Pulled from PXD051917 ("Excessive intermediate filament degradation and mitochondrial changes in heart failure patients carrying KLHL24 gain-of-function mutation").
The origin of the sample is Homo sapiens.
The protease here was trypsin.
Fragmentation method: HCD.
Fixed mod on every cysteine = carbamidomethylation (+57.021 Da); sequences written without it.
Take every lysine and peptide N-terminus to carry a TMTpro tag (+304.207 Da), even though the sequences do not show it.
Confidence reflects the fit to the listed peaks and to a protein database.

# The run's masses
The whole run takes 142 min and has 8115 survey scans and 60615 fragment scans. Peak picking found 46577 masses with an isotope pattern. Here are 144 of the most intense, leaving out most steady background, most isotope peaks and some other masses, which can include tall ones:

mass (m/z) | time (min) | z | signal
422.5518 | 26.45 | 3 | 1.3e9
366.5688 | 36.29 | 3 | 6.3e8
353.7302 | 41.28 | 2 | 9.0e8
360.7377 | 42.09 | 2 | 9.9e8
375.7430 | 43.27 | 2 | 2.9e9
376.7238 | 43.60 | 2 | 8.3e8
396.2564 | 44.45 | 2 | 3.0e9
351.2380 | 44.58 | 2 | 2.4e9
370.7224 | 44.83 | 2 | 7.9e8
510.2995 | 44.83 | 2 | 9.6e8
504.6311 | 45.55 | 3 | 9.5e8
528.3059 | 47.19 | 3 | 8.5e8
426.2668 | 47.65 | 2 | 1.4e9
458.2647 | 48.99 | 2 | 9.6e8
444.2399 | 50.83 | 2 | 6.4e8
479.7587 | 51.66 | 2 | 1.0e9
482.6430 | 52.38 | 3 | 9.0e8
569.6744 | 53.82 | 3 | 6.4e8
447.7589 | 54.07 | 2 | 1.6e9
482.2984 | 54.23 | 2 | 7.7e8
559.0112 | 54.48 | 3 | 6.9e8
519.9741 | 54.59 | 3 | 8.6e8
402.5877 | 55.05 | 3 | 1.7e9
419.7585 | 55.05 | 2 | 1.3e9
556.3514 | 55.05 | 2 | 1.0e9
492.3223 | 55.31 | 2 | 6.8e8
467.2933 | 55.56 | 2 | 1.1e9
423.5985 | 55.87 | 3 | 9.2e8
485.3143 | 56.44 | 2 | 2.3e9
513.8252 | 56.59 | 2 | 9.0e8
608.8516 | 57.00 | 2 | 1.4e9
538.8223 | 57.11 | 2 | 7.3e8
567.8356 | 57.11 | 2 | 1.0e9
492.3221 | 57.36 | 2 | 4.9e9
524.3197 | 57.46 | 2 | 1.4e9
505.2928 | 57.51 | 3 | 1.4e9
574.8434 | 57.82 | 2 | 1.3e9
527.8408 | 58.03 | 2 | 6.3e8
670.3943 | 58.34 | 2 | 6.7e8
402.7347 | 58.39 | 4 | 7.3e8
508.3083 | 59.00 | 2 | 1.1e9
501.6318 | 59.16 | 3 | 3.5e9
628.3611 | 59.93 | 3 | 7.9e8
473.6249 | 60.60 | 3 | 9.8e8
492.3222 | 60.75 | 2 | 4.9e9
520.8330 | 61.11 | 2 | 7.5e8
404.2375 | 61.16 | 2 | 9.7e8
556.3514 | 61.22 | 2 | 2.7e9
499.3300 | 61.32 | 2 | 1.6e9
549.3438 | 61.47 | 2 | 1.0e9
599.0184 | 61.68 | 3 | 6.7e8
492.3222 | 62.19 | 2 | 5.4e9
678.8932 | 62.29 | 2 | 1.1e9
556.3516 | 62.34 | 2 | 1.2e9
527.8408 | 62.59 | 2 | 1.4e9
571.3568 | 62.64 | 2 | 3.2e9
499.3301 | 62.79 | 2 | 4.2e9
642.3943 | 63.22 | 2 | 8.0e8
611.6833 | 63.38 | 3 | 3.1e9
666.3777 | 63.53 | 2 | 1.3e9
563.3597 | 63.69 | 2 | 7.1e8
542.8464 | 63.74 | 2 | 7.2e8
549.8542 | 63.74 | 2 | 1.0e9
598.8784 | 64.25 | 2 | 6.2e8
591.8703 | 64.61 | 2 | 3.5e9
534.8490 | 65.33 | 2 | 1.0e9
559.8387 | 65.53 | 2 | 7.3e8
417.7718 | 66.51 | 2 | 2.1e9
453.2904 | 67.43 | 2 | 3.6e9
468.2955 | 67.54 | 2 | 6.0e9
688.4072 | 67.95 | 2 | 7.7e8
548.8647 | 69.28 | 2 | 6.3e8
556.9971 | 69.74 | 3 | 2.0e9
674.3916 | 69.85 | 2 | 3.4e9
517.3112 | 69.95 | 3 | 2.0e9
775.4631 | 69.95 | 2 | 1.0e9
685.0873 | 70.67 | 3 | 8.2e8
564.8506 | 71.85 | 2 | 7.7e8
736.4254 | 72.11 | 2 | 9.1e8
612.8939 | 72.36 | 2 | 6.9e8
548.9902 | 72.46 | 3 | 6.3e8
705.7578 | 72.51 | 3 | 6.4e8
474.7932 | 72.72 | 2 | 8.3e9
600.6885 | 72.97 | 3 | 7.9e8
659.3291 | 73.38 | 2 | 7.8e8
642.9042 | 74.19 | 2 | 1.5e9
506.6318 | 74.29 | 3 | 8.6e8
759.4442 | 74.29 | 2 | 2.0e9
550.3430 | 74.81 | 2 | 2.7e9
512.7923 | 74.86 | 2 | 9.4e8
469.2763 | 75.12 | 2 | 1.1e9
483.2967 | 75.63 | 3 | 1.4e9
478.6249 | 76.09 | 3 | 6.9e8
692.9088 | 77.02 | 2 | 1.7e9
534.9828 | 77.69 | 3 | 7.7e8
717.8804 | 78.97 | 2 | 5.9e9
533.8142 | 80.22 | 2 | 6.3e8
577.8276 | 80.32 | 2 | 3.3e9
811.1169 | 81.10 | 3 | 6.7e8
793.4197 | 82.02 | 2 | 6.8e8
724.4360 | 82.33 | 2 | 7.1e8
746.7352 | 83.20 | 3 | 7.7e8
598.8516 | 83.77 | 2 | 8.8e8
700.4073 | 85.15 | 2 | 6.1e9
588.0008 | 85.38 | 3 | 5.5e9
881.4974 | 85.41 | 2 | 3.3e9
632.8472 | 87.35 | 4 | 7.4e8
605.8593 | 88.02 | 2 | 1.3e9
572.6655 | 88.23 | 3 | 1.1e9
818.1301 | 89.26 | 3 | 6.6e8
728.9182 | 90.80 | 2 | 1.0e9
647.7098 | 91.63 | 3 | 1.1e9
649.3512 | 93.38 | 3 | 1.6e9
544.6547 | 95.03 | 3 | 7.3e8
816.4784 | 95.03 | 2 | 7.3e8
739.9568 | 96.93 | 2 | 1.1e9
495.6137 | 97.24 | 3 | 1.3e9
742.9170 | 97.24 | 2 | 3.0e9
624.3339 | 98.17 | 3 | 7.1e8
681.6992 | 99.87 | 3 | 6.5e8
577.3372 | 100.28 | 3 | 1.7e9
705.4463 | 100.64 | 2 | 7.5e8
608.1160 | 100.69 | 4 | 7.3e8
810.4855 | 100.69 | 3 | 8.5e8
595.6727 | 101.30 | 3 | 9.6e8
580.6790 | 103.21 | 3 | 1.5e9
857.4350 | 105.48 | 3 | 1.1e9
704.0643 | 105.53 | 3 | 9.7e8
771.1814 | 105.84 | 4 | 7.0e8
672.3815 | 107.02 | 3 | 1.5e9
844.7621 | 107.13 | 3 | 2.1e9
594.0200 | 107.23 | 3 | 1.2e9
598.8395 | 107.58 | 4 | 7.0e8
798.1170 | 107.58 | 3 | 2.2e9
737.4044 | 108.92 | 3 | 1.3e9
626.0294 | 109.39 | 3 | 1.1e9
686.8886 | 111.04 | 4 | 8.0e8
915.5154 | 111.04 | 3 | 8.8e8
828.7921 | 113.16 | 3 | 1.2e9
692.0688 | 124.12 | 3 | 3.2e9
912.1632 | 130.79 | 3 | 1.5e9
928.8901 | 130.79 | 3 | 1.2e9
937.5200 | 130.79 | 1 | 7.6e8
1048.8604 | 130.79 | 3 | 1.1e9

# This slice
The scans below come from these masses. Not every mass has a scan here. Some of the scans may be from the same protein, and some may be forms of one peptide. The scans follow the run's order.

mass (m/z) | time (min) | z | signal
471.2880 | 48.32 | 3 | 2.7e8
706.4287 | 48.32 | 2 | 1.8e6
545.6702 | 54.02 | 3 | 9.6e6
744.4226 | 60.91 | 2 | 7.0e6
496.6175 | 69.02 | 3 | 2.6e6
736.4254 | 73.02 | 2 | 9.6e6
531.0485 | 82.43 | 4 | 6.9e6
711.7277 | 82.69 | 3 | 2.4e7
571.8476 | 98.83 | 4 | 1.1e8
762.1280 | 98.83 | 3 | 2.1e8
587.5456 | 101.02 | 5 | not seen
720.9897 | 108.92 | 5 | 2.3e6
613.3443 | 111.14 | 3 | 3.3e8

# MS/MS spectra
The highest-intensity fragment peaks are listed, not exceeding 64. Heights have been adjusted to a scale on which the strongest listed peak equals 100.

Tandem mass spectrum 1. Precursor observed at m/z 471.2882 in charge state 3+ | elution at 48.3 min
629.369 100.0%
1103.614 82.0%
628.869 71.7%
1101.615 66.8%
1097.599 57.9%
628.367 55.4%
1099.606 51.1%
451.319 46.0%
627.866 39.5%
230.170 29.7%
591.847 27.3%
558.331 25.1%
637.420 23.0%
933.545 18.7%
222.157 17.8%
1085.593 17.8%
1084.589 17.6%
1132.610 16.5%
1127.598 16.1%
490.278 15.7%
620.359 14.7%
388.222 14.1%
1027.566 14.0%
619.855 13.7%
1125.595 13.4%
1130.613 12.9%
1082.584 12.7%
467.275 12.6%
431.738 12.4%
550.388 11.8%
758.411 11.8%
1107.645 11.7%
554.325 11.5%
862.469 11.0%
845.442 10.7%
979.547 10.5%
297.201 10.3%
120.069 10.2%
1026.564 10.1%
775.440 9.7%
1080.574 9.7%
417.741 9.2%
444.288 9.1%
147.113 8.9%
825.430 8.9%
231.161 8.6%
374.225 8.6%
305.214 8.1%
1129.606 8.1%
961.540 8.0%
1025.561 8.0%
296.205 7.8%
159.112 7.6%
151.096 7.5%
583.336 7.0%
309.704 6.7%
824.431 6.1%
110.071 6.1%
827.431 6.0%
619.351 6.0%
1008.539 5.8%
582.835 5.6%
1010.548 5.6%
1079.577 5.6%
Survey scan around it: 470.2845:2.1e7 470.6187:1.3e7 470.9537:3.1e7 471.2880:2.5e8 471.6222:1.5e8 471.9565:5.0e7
Matched peaks: 451.319 y1 +K, 550.388 y2 +V, 637.420 y3 +S, 231.161 b1²⁺ +R, 775.440 b4 +NAE, 388.222 b4²⁺, 862.469 b5 +S, 431.738 b5²⁺, 961.540 b6 +V, 558.331 b2-NH3, 629.369 b3-NH3, 758.411 b4-NH3, 845.442 b5-NH3, 933.545 a6, 305.214 tag ion
Potential peptides:
1. RNAESVK | 0.99
Protein: Myosin-7 (MYH7, P12883) (or a close relative)

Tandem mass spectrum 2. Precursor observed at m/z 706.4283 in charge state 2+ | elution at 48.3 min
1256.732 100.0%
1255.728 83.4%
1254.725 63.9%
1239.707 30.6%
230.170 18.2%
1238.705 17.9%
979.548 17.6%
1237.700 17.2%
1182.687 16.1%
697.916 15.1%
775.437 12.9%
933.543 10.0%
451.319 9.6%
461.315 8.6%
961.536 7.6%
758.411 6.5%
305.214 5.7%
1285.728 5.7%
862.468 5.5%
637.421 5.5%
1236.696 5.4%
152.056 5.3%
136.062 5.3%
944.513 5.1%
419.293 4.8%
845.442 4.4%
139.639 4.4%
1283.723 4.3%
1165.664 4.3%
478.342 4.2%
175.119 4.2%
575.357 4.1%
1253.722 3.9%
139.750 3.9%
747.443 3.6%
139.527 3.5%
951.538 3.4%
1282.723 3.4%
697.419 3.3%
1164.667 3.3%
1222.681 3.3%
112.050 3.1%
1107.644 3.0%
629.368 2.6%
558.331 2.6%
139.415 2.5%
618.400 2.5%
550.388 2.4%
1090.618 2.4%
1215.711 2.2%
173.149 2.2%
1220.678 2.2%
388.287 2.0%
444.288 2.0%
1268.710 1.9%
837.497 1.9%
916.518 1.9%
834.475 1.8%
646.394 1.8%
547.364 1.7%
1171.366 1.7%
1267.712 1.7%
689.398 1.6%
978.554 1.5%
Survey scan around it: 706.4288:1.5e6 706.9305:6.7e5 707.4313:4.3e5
Same neutral mass as scan 1, at another charge and at about the same time. The peaks in common include that scan's b4, b5, b6, y1, y2 and y3.
Matched peaks: 451.319 y1 +K, 550.388 y2 +V, 637.421 y3 +S, 837.497 y5 +AE, 951.538 y6 +N, 461.315 b1 +R, 575.357 b2 +N, 646.394 b3 +A, 775.437 b4 +E, 862.468 b5 +S, 961.536 b6 +V, 558.331 b2-NH3, 629.368 b3-NH3, 758.411 b4-NH3, 845.442 b5-NH3, 944.513 b6-NH3, 547.364 a2, 618.400 a3, 747.443 a4, 834.475 a5, 933.543 a6, 697.419 precursor-H2O²⁺, 697.916 precursor-NH3²⁺, 305.214 tag ion
Potential peptides:
1. RNAESVK | 0.99
Protein: Myosin-7 (MYH7, P12883) (or a close relative)

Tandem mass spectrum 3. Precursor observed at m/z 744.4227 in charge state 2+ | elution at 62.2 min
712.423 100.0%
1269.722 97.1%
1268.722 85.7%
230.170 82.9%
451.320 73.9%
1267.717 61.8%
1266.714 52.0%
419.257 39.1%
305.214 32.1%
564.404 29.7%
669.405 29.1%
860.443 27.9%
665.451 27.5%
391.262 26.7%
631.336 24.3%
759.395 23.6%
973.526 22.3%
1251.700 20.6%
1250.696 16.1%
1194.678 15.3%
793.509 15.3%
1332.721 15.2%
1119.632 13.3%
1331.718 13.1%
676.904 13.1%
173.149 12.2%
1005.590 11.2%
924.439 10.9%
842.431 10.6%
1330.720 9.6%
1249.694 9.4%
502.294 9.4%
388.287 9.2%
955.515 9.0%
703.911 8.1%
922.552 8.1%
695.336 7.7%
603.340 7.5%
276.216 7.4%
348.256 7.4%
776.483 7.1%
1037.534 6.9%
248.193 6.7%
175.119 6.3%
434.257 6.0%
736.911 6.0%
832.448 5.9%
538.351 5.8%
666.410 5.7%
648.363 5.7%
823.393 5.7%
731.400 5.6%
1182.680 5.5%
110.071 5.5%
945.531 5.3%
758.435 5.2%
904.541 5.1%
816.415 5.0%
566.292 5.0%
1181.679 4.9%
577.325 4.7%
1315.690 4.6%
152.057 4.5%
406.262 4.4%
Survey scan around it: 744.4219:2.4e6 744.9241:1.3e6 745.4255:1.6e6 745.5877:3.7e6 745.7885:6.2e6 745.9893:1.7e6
Matched peaks: 451.320 y1 +K, 564.404 y2 +I, 665.451 y3 +T, 793.509 y4 +Q, 922.552 y5 +E, 419.257 b1 +N, 566.292 b2 +M[+15.9949], 695.336 b3 +E, 823.393 b4 +Q, 924.439 b5 +T, 1037.534 b6 +I, 776.483 y4-NH3, 904.541 y5-H2O, 1005.590 y6-CH4SO, 502.294 b2-CH4SO, 631.336 b3-CH4SO, 759.395 b4-CH4SO, 860.443 b5-CH4SO, 973.526 b6-CH4SO, 391.262 a1, 712.423 precursor-CH4SO²⁺, 305.214 tag ion
Potential peptides:
1. NM[+15.9949]EQTIK | 0.99
Protein: Myosin-7 (MYH7, P12883) (or a close relative)

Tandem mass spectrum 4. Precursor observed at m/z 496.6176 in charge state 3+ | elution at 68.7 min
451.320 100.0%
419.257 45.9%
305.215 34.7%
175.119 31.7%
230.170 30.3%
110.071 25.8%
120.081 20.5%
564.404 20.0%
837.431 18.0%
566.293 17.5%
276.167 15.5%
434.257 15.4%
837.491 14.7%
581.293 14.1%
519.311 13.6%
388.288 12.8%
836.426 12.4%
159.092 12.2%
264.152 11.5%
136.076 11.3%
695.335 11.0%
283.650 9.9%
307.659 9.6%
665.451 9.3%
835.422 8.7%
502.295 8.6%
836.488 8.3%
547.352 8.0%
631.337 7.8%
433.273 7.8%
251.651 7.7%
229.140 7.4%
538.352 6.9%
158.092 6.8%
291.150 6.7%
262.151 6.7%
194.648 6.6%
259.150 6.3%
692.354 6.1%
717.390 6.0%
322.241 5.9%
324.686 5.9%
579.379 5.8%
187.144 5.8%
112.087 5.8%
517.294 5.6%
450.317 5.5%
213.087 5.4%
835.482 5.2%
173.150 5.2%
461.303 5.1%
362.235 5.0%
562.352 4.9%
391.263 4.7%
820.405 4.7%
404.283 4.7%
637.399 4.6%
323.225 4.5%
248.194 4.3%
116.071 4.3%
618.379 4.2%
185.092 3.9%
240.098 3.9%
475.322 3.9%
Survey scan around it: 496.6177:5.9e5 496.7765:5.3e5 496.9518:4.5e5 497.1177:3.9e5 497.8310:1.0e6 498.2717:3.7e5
The same neutral mass as scan 3, at another charge, but 7 min later. The peaks in common include that scan's b1, b2, b3, y1, y2 and y3.
Matched peaks: 451.320 y1 +K, 564.404 y2 +I, 665.451 y3 +T, 419.257 b1 +N, 566.293 b2 +M[+15.9949], 695.335 b3 +E, 502.295 b2-CH4SO, 631.337 b3-CH4SO, 391.263 a1, 305.215 tag ion
Potential peptides:
1. NM[+15.9949]EQTIK | 0.99
Protein: Myosin-7 (MYH7, P12883) (or a close relative)

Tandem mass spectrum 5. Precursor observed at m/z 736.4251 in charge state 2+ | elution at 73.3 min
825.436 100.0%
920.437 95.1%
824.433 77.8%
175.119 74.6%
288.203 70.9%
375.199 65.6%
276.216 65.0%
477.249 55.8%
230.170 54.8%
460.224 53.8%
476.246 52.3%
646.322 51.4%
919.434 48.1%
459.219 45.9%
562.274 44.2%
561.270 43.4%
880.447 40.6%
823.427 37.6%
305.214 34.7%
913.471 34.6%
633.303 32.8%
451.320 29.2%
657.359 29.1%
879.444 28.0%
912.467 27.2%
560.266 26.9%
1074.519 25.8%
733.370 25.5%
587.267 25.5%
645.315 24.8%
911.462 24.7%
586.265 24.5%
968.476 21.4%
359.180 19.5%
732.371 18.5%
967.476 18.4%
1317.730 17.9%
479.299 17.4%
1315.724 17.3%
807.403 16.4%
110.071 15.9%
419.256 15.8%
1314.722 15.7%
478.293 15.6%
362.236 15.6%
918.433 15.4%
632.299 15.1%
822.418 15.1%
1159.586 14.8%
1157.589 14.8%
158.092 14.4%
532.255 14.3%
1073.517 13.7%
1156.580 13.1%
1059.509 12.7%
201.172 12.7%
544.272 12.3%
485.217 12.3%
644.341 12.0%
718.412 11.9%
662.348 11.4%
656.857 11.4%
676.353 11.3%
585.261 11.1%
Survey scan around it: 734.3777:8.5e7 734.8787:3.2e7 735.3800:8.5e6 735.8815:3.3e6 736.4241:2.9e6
Against scan 3, this peptide measures about 16.00 Da lighter. Shared peaks include scan 3's b1 and y1. Shifted by that mass: that scan's b4 to 807.403.
Matched peaks: 451.320 y1 +K, 419.256 b1 +N, 807.403 b4 +MEQ, 305.214 tag ion
Potential peptides:
1. NMEQTIK | 0.90
Protein: Myosin-7 (MYH7, P12883) (or a close relative)

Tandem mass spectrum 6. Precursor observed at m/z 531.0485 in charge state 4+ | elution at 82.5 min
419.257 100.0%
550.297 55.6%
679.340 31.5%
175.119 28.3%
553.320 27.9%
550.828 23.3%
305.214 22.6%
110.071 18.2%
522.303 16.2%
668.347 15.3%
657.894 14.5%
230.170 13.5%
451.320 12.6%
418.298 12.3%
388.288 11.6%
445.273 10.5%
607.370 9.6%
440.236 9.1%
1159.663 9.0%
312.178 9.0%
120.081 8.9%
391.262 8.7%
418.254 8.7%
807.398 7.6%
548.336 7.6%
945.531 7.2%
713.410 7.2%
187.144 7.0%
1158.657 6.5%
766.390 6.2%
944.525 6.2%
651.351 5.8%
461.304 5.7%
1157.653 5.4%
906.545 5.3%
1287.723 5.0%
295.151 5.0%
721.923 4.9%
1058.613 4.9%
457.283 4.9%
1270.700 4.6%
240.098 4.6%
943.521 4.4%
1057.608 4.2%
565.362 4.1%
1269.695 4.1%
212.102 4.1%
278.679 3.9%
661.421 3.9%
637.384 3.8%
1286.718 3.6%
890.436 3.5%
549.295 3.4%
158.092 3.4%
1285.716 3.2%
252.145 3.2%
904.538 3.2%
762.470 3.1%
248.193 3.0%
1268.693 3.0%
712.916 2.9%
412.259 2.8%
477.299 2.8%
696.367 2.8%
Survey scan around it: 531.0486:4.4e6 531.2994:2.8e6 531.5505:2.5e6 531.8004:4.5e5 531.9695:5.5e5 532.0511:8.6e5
Matched peaks: 175.119 y1 +R, 312.178 y2 +H, 440.236 y3 +Q, 553.320 y4 +L, 668.347 y5 +D, 550.828 y6²⁺ +K, 607.370 y7²⁺ +I, 657.894 y8²⁺ +T, 721.923 y9²⁺ +Q, 419.257 b1 +N, 550.297 b2 +M, 679.340 b3 +E, 807.398 b4 +Q, 158.092 y1-NH3, 295.151 y2-NH3, 712.916 y9-H2O²⁺, 713.410 y9-NH3²⁺, 890.436 b5-H2O, 391.262 a1, 522.303 a2, 651.351 a3, 548.336 internal KD, 661.421 internal IKD, 762.470 internal TIKD, 110.071 Imm-H, 305.214 tag ion
Potential peptides:
1. NMEQTIKDLQHR | 0.99
Protein: Myosin-7 (MYH7, P12883) (or a close relative)

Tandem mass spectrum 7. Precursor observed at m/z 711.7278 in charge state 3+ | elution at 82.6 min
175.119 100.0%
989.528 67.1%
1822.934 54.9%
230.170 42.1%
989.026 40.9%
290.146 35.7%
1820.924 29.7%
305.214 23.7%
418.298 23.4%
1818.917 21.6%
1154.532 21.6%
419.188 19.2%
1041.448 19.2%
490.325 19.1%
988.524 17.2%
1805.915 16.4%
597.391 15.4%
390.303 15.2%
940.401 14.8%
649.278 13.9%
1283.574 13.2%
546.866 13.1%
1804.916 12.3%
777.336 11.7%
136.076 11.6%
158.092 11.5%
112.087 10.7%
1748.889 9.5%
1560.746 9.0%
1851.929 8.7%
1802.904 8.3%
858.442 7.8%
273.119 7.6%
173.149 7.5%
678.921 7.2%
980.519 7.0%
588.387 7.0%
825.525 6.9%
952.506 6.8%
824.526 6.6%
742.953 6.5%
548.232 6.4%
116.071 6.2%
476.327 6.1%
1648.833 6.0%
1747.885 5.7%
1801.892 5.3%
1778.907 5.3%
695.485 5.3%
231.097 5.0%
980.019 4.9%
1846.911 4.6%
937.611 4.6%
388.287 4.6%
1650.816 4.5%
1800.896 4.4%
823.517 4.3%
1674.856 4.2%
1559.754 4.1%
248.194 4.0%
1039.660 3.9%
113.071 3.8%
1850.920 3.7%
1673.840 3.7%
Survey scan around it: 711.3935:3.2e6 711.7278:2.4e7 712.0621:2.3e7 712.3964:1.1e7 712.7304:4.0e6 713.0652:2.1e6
Matched peaks: 175.119 y1 +R, 290.146 y2 +D, 419.188 y3 +E, 548.232 y4 +E, 649.278 y5 +T, 777.336 y6 +Q, 940.401 y7 +Y, 1041.448 y8 +T, 1154.532 y9 +L, 1283.574 y10 +E, 858.442 y11²⁺ +K, 418.298 b1 +I, 490.325 b3²⁺ +KE, 546.866 b4²⁺ +L, 597.391 b5²⁺ +T, 678.921 b6²⁺ +Y, 742.953 b7²⁺ +Q, 158.092 y1-NH3, 273.119 y2-NH3, 588.387 b5-H2O²⁺, 390.303 a1, 231.097 internal TE, 112.087 Imm-R-NH3, 136.076 Imm-Y, 305.214 tag ion
Potential peptides:
1. IKELTYQTEEDR | 0.99
Protein: Myosin-7 (MYH7, P12883)

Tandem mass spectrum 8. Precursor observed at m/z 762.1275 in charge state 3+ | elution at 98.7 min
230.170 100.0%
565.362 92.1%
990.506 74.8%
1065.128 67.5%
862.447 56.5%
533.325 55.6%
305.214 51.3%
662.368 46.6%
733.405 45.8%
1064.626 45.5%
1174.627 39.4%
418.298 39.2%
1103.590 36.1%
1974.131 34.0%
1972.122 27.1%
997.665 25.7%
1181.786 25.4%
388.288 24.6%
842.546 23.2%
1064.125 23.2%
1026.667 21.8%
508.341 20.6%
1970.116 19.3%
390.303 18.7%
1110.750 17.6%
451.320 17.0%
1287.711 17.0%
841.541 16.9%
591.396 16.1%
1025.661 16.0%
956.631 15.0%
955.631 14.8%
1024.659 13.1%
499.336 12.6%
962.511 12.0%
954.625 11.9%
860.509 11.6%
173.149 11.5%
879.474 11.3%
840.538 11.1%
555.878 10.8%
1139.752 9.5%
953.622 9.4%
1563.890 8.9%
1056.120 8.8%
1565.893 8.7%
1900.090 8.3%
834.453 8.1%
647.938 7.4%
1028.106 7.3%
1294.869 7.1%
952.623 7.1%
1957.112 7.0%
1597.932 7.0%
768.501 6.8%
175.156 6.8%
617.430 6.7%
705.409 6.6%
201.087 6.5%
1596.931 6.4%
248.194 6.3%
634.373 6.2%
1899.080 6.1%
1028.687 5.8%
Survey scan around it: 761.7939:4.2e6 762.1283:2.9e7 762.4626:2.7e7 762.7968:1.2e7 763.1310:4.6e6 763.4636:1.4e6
Matched peaks: 451.320 y1 +K, 508.341 y2 +G, 565.362 y3 +G, 997.665 y4 +K, 499.336 y4²⁺, 1110.750 y5 +L, 555.878 y5²⁺, 1181.786 y6 +A, 591.396 y6²⁺, 1294.869 y7 +L, 647.938 y7²⁺, 418.298 b1 +L, 533.325 b2 +D, 662.368 b3 +E, 733.405 b4 +A, 862.447 b5 +E, 990.506 b6 +Q, 1103.590 b7 +L, 1174.627 b8 +A, 1287.711 b9 +L, 860.509 b10²⁺ +K, 390.303 a1, 634.373 a3, 705.409 a4, 834.453 a5, 962.511 a6, 201.087 internal EA, 617.430 internal ALK, 305.214 tag ion
Potential peptides:
1. LDEAEQLALKGGK | 0.50
2. LDEAEQIALKGGK | 0.50
Protein: Myosin-7 (MYH7, P12883) (or a close relative)

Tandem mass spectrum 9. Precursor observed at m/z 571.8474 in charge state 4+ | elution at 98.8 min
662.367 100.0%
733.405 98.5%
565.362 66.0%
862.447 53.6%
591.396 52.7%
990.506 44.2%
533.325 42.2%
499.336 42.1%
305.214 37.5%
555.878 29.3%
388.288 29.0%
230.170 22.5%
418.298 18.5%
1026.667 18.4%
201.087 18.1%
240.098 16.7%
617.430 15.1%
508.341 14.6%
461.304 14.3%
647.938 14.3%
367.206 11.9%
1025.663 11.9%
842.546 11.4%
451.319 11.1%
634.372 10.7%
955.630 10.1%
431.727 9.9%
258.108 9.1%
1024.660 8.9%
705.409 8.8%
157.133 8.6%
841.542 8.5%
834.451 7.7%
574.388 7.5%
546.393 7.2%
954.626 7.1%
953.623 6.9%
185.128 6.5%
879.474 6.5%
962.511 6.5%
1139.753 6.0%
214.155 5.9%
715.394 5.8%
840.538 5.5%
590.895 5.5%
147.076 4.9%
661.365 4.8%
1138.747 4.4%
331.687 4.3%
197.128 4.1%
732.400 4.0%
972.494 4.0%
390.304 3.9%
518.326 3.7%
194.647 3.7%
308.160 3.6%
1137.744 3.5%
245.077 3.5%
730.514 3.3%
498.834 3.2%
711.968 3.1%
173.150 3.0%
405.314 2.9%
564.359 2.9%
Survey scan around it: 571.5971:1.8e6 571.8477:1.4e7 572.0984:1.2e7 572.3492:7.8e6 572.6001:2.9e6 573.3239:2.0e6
Matched peaks: 451.319 y1 +K, 508.341 y2 +G, 565.362 y3 +G, 499.336 y4²⁺ +K, 555.878 y5²⁺ +L, 591.396 y6²⁺ +A, 647.938 y7²⁺ +L, 711.968 y8²⁺ +Q, 418.298 b1 +L, 533.325 b2 +D, 662.367 b3 +E, 733.405 b4 +A, 862.447 b5 +E, 990.506 b6 +Q, 715.394 b4-H2O, 972.494 b6-H2O, 390.304 a1, 634.372 a3, 705.409 a4, 834.451 a5, 962.511 a6, 157.133 internal LA-CO, 185.128 internal LA, 201.087 internal EA, 240.098 internal EQ-H2O, 245.077 internal DE, 258.108 internal EQ, 546.393 internal LK, 617.430 internal ALK, 730.514 internal LALK, 305.214 tag ion
Potential peptides:
1. LDEAEQLALKGGK | 0.50
2. LDEAEQIALKGGK | 0.50
Protein: Myosin-7 (MYH7, P12883) (or a close relative)

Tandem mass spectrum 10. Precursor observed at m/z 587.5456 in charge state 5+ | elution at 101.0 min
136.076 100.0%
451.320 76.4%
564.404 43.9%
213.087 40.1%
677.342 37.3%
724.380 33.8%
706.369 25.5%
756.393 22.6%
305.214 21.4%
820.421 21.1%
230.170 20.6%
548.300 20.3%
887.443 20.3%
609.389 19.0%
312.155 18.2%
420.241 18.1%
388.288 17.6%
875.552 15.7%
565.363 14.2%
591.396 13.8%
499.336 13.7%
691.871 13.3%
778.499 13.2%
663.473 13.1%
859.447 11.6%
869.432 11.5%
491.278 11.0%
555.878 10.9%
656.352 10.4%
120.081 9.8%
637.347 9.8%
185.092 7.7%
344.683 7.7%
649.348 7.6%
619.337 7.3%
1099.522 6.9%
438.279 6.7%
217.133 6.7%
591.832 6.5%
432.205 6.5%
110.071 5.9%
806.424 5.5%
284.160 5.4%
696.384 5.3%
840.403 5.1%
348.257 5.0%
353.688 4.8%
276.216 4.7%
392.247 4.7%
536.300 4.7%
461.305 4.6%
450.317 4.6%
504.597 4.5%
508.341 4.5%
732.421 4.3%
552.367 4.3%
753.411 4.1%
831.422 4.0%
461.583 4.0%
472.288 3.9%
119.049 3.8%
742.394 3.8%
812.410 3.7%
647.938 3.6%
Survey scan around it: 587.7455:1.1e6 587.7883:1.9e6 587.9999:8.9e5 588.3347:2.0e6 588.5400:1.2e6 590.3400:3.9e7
Matched peaks: 451.320 y1 +K, 508.341 y2 +G, 565.363 y3 +G, 499.336 y4²⁺ +K, 555.878 y5²⁺ +L, 591.396 y6²⁺ +A, 647.938 y7²⁺ +L, 420.241 b1 +D, 591.832 b7²⁺, 656.352 b8²⁺ +E, 691.871 b9²⁺ +A, 461.583 b9³⁺, 756.393 b10²⁺ +E, 504.597 b10³⁺, 820.421 b11²⁺ +Q, 392.247 a1, 110.071 Imm-H, 305.214 tag ion
Potential peptides:
1. DLQHRLDEAEQLALKGGK | 0.50
2. DLQHRLDEAEQIALKGGK | 0.50
Protein: Myosin-7 (MYH7, P12883) (or a close relative)
Apparently also in the isolation window: SSGTSYPDVLK/3 at m/z 588.00, with 536.300 b3, 564.404 y2, 637.347 b4, 663.473 y3, 724.380 b5, 778.499 y4, 875.552 y5, 887.443 b6, 1099.522 b8

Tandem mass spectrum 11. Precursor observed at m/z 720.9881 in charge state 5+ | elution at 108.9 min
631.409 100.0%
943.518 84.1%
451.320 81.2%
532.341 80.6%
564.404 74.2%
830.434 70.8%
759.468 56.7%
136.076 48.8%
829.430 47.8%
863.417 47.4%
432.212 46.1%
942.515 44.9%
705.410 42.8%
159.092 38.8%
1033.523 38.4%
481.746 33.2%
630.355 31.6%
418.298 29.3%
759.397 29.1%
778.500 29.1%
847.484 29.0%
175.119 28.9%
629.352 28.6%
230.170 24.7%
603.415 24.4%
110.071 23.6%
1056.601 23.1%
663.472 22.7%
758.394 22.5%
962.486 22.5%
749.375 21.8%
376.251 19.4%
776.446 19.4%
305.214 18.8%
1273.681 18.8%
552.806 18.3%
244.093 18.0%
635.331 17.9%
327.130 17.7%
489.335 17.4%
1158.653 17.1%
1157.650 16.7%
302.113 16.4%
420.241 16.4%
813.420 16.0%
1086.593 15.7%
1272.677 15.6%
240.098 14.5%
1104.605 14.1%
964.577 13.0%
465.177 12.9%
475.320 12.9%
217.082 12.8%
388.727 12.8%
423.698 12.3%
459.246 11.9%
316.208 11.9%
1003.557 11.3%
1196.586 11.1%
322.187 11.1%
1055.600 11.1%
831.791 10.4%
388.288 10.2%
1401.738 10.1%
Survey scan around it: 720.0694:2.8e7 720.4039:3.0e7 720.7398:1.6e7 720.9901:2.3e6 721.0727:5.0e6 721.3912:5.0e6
Matched peaks: 175.119 y1 +R, 813.420 y7, 376.251 b1 +A, 489.335 b2 +I, 705.410 b4 +TD, 776.446 b5 +A, 847.484 b6 +A, 110.071 Imm-H, 305.214 tag ion
Potential peptides:
1. AITDAAMMAEELKKEQDTSAHLER | 0.90
Protein: Myosin-7 (MYH7, P12883) (or a close relative)
Apparently also in the isolation window: IGGVQQDTILAEGLHFR/3 at m/z 720.07, with 322.187 y2, 459.246 y3, 475.320 b2, 532.341 b3, 629.352 y5, 631.409 b4, 758.394 y6, 759.468 b5, 829.430 y7, 942.515 y8, 1055.600 y9

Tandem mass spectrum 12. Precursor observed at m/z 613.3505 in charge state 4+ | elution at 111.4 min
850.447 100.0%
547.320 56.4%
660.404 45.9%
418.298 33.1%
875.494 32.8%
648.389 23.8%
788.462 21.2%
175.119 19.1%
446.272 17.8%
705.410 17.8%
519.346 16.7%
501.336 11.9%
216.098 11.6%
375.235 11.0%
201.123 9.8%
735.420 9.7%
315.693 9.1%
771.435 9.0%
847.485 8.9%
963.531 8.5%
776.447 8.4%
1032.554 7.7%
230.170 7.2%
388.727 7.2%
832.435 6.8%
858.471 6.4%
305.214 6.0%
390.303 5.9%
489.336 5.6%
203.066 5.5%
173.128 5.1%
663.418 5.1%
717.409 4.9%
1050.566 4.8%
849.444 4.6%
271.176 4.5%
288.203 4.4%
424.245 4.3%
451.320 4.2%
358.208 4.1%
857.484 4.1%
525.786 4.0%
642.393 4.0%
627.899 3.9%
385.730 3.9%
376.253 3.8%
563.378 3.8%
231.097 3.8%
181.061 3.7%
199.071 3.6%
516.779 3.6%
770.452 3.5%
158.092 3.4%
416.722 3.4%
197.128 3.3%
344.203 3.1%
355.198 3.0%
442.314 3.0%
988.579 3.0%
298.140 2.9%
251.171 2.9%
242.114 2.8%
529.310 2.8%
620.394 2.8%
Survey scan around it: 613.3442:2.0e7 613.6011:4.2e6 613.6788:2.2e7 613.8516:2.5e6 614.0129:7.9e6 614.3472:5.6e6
Matched peaks: 451.320 y1 +K, 442.314 y2²⁺ +K, 563.378 y4²⁺ +EL, 627.899 y5²⁺ +E, 663.418 y6²⁺ +A, 376.253 b1 +A, 489.336 b2 +I, 705.410 b4 +TD, 776.447 b5 +A, 847.485 b6 +A, 305.214 tag ion
Potential peptides:
1. AITDAAMM[+15.9949]AEELKK | 0.45
2. AITDAAM[+15.9949]MAEELKK | 0.45
Protein: Myosin-7 (MYH7, P12883) (or a close relative)
Apparently also in the isolation window: ITESDLSQLTASIR/3 at m/z 613.34, with 175.119 y1, 288.203 y2, 375.235 y3, 446.272 y4, 519.346 b2, 547.320 y5, 648.389 b3, 660.404 y6, 735.420 b4, 788.462 y7, 850.447 b5, 875.494 y8, 963.531 b6, 988.579 y9, 1050.566 b7

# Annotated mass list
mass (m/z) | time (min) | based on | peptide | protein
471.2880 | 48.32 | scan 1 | RNAESVK | MYH7 (or a close relative)
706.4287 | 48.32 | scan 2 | RNAESVK | MYH7 (or a close relative)
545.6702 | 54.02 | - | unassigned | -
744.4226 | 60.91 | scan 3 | NM[+15.9949]EQTIK | MYH7 (or a close relative)
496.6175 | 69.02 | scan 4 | NM[+15.9949]EQTIK | MYH7 (or a close relative)
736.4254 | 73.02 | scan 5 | NMEQTIK | MYH7 (or a close relative)
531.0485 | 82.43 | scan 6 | NMEQTIKDLQHR | MYH7 (or a close relative)
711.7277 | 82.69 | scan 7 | IKELTYQTEEDR | MYH7
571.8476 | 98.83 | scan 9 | LDEAEQLALKGGK (I or L uncertain) | MYH7 (or a close relative)
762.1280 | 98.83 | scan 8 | LDEAEQLALKGGK (I or L uncertain) | MYH7 (or a close relative)
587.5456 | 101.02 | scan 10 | DLQHRLDEAEQLALKGGK (I or L uncertain) | MYH7 (or a close relative)
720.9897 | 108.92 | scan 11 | AITDAAMMAEELKKEQDTSAHLER | MYH7 (or a close relative)
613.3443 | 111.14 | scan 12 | AITDAAMM[+15.9949]AEELKK (site uncertain) | MYH7 (or a close relative)

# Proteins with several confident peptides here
- Scans 1, 2, 3, 4, 5, 6, 7, 8, 9, 10, 11 and 12: 8 peptides of Myosin-7 (MYH7, P12883). These scans cover residues 1758-1781, 1785-1809, 1832-1838 and 1847-1858 of its 1935 residues. 7 of the peptides could also come from a close relative.